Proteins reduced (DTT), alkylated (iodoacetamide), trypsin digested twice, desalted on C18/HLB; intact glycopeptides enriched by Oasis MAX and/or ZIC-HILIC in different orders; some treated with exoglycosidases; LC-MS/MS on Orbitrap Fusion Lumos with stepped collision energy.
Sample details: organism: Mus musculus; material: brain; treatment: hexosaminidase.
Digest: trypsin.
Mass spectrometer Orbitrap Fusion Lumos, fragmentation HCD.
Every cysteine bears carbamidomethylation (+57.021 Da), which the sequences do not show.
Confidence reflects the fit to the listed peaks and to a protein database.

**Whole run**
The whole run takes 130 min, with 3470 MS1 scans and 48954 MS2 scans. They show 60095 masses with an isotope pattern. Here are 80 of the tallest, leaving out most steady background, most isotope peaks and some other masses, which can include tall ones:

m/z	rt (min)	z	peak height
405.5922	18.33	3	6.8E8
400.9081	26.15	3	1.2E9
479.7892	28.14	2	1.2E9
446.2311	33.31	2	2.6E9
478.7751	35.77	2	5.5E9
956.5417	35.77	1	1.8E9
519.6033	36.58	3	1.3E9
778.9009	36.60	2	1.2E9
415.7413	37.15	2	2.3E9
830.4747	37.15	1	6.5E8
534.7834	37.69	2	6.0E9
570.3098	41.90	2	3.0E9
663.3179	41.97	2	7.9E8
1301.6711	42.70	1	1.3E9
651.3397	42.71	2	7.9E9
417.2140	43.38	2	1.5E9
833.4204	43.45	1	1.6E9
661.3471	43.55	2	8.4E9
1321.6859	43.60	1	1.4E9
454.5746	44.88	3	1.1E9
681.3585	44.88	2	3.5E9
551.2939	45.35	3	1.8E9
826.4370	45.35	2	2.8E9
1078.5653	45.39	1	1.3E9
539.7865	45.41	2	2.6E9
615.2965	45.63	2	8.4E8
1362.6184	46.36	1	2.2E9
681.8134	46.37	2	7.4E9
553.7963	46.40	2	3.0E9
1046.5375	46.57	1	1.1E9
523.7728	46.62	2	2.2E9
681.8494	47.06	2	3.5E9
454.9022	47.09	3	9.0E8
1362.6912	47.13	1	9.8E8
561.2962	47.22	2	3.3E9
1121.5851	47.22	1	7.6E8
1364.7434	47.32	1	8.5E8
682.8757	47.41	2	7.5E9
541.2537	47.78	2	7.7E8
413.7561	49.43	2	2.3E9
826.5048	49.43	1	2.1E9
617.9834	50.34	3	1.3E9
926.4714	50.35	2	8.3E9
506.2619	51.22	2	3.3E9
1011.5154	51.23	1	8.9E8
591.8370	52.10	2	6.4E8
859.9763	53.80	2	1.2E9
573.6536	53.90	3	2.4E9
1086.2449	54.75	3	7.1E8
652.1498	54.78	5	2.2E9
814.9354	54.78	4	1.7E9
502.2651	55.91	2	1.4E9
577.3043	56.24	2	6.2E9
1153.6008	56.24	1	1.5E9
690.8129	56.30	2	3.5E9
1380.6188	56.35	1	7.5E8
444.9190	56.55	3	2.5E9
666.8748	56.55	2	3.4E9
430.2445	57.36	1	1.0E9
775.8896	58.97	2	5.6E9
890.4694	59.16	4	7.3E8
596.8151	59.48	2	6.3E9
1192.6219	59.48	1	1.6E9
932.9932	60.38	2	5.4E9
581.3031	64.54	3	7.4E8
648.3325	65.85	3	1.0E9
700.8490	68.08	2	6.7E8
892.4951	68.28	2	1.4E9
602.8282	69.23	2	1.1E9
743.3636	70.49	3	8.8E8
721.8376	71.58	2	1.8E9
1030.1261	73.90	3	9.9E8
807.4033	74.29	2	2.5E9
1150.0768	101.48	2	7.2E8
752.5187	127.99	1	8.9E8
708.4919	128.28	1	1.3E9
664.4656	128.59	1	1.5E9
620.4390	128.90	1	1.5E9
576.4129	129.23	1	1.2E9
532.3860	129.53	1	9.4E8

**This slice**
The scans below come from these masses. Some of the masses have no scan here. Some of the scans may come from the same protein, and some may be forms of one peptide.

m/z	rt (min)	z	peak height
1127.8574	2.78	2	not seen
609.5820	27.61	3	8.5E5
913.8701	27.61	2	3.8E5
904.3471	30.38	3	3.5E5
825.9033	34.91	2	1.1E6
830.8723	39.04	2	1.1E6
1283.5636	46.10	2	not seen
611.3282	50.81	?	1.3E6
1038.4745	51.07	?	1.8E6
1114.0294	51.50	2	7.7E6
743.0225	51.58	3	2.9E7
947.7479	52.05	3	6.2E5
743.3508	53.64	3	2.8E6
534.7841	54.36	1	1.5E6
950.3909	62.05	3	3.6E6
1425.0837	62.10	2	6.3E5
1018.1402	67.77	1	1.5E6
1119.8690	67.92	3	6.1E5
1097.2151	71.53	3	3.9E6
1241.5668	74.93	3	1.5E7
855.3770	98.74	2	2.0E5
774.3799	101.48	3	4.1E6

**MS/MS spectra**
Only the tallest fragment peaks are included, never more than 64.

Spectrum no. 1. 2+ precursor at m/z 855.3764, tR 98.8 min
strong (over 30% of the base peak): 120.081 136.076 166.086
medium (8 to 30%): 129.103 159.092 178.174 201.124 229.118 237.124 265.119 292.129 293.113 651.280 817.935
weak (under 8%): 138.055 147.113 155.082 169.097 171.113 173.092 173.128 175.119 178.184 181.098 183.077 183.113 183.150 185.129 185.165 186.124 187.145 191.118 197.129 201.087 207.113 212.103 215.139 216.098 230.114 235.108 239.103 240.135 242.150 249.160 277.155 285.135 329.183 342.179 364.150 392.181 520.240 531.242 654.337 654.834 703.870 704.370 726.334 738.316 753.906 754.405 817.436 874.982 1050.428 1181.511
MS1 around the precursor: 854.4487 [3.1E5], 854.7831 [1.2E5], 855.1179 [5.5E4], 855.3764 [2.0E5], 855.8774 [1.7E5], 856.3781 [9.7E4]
Peaks accounted for:
120.08	imm F
136.08	imm Y
166.09	y1
173.09	internal EA-28
183.08	internal EA-18
201.09	internal EA
201.12	a2
216.10	internal SQ
229.12	b2
237.12	y2
242.15	internal QL
249.16	internal LY-28
265.12	internal YE-28
277.16	internal LY
292.13	internal YQ
293.11	internal YE
329.18	internal SQL
364.15	internal YEA
392.18	b3
520.24	b4
651.28	b5
738.32	b6
1050.43	b9-18
1181.51	b10
First choice: DLYQMSDSQLYEAF 0.99

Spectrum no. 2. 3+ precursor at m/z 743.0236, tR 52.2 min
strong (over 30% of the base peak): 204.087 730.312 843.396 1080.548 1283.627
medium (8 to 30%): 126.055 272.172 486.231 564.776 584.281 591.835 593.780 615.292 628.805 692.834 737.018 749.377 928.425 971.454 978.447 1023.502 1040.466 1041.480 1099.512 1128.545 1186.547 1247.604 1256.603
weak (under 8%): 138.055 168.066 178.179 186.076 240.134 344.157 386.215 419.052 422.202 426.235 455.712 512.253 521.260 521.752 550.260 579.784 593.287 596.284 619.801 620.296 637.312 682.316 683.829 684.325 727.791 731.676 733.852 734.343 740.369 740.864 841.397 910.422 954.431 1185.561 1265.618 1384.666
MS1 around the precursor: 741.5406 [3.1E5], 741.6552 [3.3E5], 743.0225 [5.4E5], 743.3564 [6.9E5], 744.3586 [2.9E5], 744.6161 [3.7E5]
Peaks accounted for:
272.17	y2
344.16	internal SGAQ
386.22	y3
422.20	y7^2+
455.71	b8-18^2+
486.23	y8^2+
512.25	b9-18^2+
521.26	b9^2+
521.75	y9^2+
550.26	y10^2+
564.78	b10^2+
584.28	b11-18^2+
593.29	b11^2+
593.78	y11^2+
619.80	b12-18^2+
620.30	b12-17^2+
628.81	b12^2+
683.83	b13-18^2+
684.33	b13-17^2+
692.83	b13^2+
730.31	y6
737.02	precursor-18^3+
740.37	b14-18^2+
740.86	b14-17^2+
749.38	b14^2+
841.40	b7
843.40	y7
910.42	b8-18
928.43	b8
954.43	y8-17
971.45	y8
978.45	b18^2+
1023.50	b9-18
1099.51	y10
1128.55	b10
1185.56	b11
1186.55	y11
1256.60	b12
1384.67	b13
First choice: NLHQSNFSLSGAQIDDNNPR 0.99

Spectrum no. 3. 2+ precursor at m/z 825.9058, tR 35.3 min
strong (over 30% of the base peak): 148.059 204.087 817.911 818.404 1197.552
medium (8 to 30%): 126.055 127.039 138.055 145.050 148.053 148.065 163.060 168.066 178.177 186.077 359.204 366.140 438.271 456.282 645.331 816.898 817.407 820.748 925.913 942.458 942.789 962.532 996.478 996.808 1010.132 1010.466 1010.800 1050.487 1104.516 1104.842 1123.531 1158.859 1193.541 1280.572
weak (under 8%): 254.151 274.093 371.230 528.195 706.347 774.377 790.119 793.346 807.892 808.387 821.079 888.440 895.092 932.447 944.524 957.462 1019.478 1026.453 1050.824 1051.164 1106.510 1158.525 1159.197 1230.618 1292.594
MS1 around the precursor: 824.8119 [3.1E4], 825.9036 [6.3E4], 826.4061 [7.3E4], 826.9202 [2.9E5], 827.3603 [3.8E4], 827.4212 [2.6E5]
Peaks accounted for:
254.15	b3-18
359.20	y3
371.23	b4
645.33	y6
774.38	y7
816.90	precursor-18^2+
932.45	y9
1019.48	y10
1106.51	y11
1193.54	y12
1280.57	y13
1292.59	b14
First choice: ASLVSSSSSAEGTQPSR 0.90

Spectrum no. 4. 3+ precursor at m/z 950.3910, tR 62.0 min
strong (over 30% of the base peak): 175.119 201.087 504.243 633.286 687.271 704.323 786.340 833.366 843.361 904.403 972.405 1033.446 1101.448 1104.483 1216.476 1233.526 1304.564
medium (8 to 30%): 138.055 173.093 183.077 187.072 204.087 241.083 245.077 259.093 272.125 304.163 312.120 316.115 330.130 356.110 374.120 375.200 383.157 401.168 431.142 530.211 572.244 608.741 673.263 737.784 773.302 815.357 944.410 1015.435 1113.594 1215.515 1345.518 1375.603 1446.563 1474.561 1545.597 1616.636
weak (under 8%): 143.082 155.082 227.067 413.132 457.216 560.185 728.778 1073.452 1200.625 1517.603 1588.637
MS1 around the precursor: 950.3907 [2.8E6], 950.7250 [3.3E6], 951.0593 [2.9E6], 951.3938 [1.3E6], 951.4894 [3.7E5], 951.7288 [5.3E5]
Peaks accounted for:
143.08	internal AA
173.09	internal EA-28
175.12	y1
183.08	internal EA-18
187.07	internal GE
201.09	internal EA
227.07	internal ED-18
241.08	internal EE-18
245.08	internal ED
259.09	internal EE
272.13	internal DVG
304.16	y2
316.12	internal GEE
330.13	internal DDV
356.11	internal EED-18
374.12	internal EED
375.20	y3
401.17	internal DVGE
431.14	internal GEED
457.22	b5
504.24	y4
572.24	b6
608.74	b12^2+
633.29	y5
673.26	b13^2+
687.27	b7
704.32	y6
728.78	b14-18^2+
737.78	b14^2+
773.30	b15^2+
786.34	b8
815.36	y7-18
833.37	y7
843.36	b9
904.40	y8
944.41	a10
972.41	b10
1015.44	y9-18
1033.45	y9
1073.45	a11
1101.45	b11
1104.48	y10
1215.52	y11-18
1216.48	b12
1233.53	y11
1304.56	y12
1345.52	b13
1375.60	y13
1446.56	a14
1474.56	b14
1517.60	a15
1545.60	b15
1588.64	a16
1616.64	b16
First choice: RGGGEDDVGEEDEEAAEAEAEAEEAER 0.99

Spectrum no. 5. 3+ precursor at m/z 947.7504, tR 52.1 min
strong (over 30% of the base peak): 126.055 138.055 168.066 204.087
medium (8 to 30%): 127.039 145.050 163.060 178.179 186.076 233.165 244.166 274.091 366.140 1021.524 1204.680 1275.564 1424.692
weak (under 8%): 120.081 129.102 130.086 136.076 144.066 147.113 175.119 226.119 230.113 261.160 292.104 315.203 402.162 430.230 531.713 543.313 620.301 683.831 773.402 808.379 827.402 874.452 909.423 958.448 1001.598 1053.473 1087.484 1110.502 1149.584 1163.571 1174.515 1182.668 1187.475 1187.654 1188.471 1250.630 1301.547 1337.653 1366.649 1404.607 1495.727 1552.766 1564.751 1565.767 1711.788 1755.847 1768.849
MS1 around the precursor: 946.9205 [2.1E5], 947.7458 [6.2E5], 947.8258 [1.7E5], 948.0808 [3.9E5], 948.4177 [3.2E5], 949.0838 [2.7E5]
Peaks accounted for:
136.08	imm Y
175.12	y1
620.30	y6
808.38	y8
909.42	y9
1053.47	y11
1110.50	y12
1275.56	y25-17^2+
First choice: SADVTTSPYVDTQN(deam)SYGGSTSTPSSSSR picked at isotope +1 0.35; or SADVTTSPYVDTQ(deam)N(deam)SYGGSTSTPSSSSR 0.10; or SADVTTSPYVDTQ(deam)NSYGGSTSTPSSSSR picked at isotope +1 0.10
Deamidation and a 13C precursor both add about 1 Da.

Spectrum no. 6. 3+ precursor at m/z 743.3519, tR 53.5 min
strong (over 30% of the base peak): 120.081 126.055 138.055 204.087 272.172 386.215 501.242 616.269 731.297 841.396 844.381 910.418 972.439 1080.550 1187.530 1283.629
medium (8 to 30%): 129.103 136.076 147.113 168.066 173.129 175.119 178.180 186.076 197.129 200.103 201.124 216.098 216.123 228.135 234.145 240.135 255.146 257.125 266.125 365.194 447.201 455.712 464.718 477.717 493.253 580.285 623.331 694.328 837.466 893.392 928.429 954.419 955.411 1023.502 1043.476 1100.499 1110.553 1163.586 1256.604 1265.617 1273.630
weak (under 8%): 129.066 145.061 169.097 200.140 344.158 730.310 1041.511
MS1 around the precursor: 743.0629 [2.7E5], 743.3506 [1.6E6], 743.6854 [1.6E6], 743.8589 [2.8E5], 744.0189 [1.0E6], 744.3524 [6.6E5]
Compared with scan 2, this peptide measures about 0.98 Da heavier. The peaks in common include that scan's b7, b8, b12, y2 and y3. Shifted by that mass: that scan's y6 to 731.30, y7 to 844.38, y8 to 972.44, y10 to 1100.50, y11 to 1187.53.
Peaks accounted for:
120.08	imm F
129.07	internal GA
145.06	internal SG
173.13	internal SL-28
175.12	y1
200.10	internal AQ
200.14	a2
201.12	internal SL
216.10	internal QS
228.14	b2
255.15	y2-17
257.13	internal GAQ
266.13	internal HQ
272.17	y2
344.16	internal SGAQ
365.19	b3
386.22	y3
455.71	b8-18^2+
464.72	b8^2+
477.72	y8-18^2+
493.25	b4
501.24	y4
580.29	b5
616.27	y5
694.33	b6
731.30	y6
841.40	b7
844.38	y7
910.42	b8-18
928.43	b8
955.41	y8-17
972.44	y8
1023.50	b9-18
1041.51	b9
1043.48	y9
1100.50	y10
1187.53	y11
1256.60	b12
First choice: NLHQSNFSLSGAQIDDN(deam)NPR 0.80; or NLHQSNFSLSGAQIDDNN(deam)PR 0.20
The fragments leave the site open.

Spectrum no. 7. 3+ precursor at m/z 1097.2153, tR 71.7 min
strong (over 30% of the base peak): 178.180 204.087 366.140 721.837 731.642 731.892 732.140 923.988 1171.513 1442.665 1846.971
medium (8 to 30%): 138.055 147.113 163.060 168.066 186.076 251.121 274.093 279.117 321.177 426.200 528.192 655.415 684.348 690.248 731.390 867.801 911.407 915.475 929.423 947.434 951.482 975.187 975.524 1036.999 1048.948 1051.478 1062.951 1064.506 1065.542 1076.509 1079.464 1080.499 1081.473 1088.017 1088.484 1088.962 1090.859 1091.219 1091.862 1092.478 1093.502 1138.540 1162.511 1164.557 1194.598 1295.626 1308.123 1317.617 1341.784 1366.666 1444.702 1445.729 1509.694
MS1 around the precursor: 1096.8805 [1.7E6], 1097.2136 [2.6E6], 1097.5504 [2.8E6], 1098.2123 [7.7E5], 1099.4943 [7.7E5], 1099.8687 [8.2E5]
Peaks accounted for: -
First choice: no peptide assigned

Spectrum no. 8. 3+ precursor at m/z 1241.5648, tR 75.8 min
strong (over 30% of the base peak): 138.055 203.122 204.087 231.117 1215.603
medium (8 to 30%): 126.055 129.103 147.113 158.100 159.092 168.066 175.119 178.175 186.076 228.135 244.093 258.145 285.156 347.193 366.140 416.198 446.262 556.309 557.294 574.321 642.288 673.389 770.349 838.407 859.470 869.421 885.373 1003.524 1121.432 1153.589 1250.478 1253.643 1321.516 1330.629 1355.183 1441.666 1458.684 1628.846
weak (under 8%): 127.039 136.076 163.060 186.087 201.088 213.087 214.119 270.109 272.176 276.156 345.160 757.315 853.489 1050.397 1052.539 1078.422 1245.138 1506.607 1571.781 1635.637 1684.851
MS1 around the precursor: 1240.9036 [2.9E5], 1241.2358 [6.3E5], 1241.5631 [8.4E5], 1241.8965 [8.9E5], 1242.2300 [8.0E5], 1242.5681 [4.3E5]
Peaks accounted for: -
First choice: unknown

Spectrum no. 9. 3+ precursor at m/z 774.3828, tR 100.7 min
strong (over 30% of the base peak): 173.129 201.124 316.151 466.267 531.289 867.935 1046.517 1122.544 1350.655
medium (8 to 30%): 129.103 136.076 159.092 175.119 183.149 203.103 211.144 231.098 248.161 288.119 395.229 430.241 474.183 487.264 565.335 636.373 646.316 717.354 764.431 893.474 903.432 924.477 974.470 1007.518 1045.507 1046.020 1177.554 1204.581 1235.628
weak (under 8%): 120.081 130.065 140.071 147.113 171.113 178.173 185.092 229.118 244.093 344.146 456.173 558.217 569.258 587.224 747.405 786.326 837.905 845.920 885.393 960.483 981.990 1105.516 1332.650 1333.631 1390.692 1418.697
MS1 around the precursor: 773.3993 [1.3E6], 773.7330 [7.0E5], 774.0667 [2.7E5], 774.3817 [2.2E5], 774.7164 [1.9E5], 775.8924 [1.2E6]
Peaks accounted for:
120.08	imm F
129.10	y1-18
147.11	y1
171.11	y3^2+
203.10	a2
231.10	b2
288.12	b3
456.17	b5-18
474.18	b5
717.35	y12^2+
924.48	y16^2+
1046.02	y19^2+
1046.52	y19^2+ iso1
First choice: TEGGETLTVKEDQIFSMNPPK 0.85

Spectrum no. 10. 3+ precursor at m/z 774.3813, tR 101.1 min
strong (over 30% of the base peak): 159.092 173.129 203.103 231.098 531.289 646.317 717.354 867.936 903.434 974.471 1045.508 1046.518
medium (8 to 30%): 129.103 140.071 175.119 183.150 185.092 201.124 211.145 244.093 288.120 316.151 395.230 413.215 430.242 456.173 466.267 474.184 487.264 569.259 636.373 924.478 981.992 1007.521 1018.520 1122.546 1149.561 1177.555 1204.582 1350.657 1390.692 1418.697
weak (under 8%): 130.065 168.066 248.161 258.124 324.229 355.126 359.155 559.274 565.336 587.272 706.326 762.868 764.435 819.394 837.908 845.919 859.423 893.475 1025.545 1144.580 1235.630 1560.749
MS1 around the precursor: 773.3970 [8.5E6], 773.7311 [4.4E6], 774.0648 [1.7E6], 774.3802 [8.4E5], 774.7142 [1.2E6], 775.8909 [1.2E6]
Peaks accounted for:
129.10	y1-18
203.10	a2
231.10	b2
288.12	b3
456.17	b5-18
474.18	b5
717.35	y12^2+
859.42	b16-18^2+
924.48	y16^2+
First choice: TEGGETLTVKEDQIFSMNPPK 0.45; or TEGGELTTVKEDQIFSMNPPK 0.10
The order of two neighbouring residues is in doubt.

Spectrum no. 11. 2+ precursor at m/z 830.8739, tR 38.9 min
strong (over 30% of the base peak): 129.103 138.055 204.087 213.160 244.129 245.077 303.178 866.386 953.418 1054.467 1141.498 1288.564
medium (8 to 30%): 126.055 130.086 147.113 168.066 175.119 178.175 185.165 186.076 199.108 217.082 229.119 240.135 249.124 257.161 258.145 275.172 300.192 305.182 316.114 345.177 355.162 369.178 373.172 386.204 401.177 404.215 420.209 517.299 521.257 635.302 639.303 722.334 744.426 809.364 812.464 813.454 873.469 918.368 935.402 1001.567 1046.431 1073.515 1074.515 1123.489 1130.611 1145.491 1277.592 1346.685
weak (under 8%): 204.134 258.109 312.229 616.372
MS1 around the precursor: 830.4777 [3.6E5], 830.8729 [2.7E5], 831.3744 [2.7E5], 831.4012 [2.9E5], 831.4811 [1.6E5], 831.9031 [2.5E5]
Peaks accounted for:
129.10	y1-18
130.09	y1-17
147.11	y1
204.13	y2
244.13	b3
305.18	y3
345.18	a4
355.16	b4-18
373.17	b4
420.21	y4
521.26	y5
635.30	y6
722.33	y7
809.36	y8
866.39	y9
935.40	y10-18
953.42	y10
1054.47	y11
1123.49	y12-18
1141.50	y12
1288.56	y13
First choice: SGVEFSTSGSSNTDTGK 0.99

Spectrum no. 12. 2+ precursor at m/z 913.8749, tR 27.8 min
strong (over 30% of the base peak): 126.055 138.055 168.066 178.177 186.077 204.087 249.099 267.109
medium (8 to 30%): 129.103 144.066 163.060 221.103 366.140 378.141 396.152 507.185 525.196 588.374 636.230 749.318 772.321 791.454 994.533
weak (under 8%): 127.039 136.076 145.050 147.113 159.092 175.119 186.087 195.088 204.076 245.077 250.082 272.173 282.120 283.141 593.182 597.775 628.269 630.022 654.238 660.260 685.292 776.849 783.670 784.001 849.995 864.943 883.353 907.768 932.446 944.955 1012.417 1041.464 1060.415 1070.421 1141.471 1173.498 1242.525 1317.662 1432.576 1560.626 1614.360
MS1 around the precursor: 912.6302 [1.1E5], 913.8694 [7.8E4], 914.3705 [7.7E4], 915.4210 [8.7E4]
Peaks accounted for:
245.08	y2-17
249.10	b2-18
267.11	b2
282.12	internal SGH
378.14	b3-18
396.15	b3
507.19	b4-18
525.20	b4
628.27	y6
636.23	b5-18
654.24	b5
685.29	y7
749.32	b6-18
772.32	y8
883.35	y9-17
1060.42	y10
1173.50	y11
1560.63	y14
First choice: EHEEELCQSGHATGQD 0.99

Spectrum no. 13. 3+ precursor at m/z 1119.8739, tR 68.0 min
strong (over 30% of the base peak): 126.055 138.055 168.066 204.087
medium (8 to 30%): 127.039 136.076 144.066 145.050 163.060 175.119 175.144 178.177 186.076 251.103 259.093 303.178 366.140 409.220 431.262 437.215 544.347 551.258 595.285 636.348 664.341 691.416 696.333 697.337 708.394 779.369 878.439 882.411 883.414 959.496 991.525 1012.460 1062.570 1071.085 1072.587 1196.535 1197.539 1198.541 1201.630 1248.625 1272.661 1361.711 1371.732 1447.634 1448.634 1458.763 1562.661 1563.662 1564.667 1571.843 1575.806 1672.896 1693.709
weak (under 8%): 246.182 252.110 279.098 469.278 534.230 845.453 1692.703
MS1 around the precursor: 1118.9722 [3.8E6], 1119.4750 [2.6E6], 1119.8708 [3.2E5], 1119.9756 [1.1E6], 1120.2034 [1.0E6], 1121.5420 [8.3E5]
Peaks accounted for: -
First choice: not identified

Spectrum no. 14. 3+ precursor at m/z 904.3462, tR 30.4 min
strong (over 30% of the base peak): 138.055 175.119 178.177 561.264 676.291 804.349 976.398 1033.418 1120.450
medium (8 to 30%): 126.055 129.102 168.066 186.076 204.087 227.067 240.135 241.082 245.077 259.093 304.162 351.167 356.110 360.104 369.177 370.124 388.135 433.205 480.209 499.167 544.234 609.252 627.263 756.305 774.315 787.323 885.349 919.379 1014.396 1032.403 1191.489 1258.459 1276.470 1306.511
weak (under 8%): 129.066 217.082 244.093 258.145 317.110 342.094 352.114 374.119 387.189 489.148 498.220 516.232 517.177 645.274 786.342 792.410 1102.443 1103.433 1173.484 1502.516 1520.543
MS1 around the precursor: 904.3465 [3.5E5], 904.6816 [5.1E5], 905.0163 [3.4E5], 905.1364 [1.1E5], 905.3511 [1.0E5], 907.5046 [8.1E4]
Peaks accounted for:
175.12	y1
217.08	internal ED-28
227.07	internal ED-18
240.14	b2-18
241.08	internal EE-18
244.09	internal DQ
245.08	internal ED
258.15	b2
259.09	internal EE
304.16	y2
317.11	internal SGGD
342.09	internal DED-18
356.11	internal EED-18
360.10	internal DED
369.18	b3-18
370.12	internal EEE-18
374.12	internal EED
387.19	b3
388.14	internal EEE
433.21	y3
489.15	internal EDED
498.22	b4-18
516.23	b4
517.18	internal EEEE
544.23	y4-17
561.26	y4
627.26	b5-18
645.27	b5
676.29	y5
756.31	b6-18
774.32	b6
786.34	y6-18
787.32	y6-17
804.35	y6
885.35	b7-18
919.38	y7
976.40	y8
1014.40	b8-18
1032.40	b8
1033.42	y9
1102.44	y10-18
1103.43	y10-17
1120.45	y10
1173.48	y11-18
1191.49	y11
1258.46	b10-18
1276.47	b10
1306.51	y12
1520.54	b12
First choice: EKEEEEEEEDEDASGGDQDQEER 0.99

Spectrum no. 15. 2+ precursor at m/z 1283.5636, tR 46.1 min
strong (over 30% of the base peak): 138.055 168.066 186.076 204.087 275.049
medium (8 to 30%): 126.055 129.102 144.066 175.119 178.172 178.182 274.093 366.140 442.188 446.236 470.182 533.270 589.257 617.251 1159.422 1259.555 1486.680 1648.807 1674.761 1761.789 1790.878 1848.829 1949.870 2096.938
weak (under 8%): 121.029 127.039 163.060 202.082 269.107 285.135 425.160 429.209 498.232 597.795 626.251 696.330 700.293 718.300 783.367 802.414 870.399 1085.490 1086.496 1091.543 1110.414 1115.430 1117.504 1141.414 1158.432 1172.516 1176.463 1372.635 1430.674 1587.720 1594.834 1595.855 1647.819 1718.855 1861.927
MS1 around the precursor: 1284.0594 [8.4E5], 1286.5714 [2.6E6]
Peaks accounted for:
175.12	y1
202.08	b2
429.21	y4-17
442.19	a4
446.24	y4
470.18	b4
533.27	y5
589.26	a5
617.25	b5
696.33	y6
700.29	b6-18
718.30	b6
783.37	y7
870.40	y8
1085.49	y10
1086.50	y10 iso1
1117.50	y22^2+
1172.52	y11
1259.56	y12
1372.64	y13
1486.68	y15
1587.72	y16
1674.76	y17
1761.79	y18
1848.83	y19
1949.87	y20
2096.94	y21
First choice: SNMHFTSSSTGGLSSSQSSYSPSSR 0.99

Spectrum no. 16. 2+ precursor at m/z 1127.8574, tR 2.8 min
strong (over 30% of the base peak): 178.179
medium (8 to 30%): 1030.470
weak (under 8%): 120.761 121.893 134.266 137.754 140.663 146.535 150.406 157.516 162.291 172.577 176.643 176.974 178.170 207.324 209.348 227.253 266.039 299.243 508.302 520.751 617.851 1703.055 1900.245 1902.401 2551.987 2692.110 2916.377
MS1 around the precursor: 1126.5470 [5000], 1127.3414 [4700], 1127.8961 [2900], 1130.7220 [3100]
Peaks accounted for: -
First choice: no reliable match

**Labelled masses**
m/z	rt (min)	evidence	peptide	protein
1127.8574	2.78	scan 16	unknown	-
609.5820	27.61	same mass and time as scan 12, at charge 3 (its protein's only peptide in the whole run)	EHEEELCQSGHATGQD	Gsdme (rests on one peptide)
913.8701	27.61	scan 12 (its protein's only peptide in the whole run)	EHEEELCQSGHATGQD	Gsdme (rests on one peptide)
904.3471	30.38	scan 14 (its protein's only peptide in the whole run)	EKEEEEEEEDEDASGGDQDQEER	Rad21 (rests on one peptide)
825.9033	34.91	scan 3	ASLVSSSSSAEGTQPSR	Ubqln1
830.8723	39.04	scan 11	SGVEFSTSGSSNTDTGK	Vdac2
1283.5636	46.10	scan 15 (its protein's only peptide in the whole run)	SNMHFTSSSTGGLSSSQSSYSPSSR	Kcmf1 (rests on one peptide)
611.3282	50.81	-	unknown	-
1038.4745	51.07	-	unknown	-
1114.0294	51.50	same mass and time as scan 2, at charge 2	NLHQSNFSLSGAQIDDNNPR	Crmp1
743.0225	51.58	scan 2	NLHQSNFSLSGAQIDDNNPR	Crmp1
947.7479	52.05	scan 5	SADVTTSPYVDTQN(deam)SYGGSTSTPSSSSR picked at isotope +1 (only a guess)	Tsc1, if the peptide is right
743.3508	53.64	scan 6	NLHQSNFSLSGAQIDDN(deam)NPR (site uncertain)	Crmp1
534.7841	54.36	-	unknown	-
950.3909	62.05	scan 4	RGGGEDDVGEEDEEAAEAEAEAEEAER	Vgf
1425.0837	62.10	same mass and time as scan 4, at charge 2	RGGGEDDVGEEDEEAAEAEAEAEEAER	Vgf
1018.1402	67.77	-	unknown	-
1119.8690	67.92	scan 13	unknown	-
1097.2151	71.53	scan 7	unknown	-
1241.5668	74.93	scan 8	unknown	-
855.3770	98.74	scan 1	DLYQMSDSQLYEAF	Crmp1
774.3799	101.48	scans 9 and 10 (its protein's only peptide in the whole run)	TEGGETLTVKEDQIFSMNPPK	MYH1B (rests on one peptide)

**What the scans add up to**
- Scans 1, 2 and 6: 2 peptides of Dihydropyrimidinase-related protein 1 (Crmp1, P97427). These scans cover residues 172-185 and 533-552 of its 572 residues.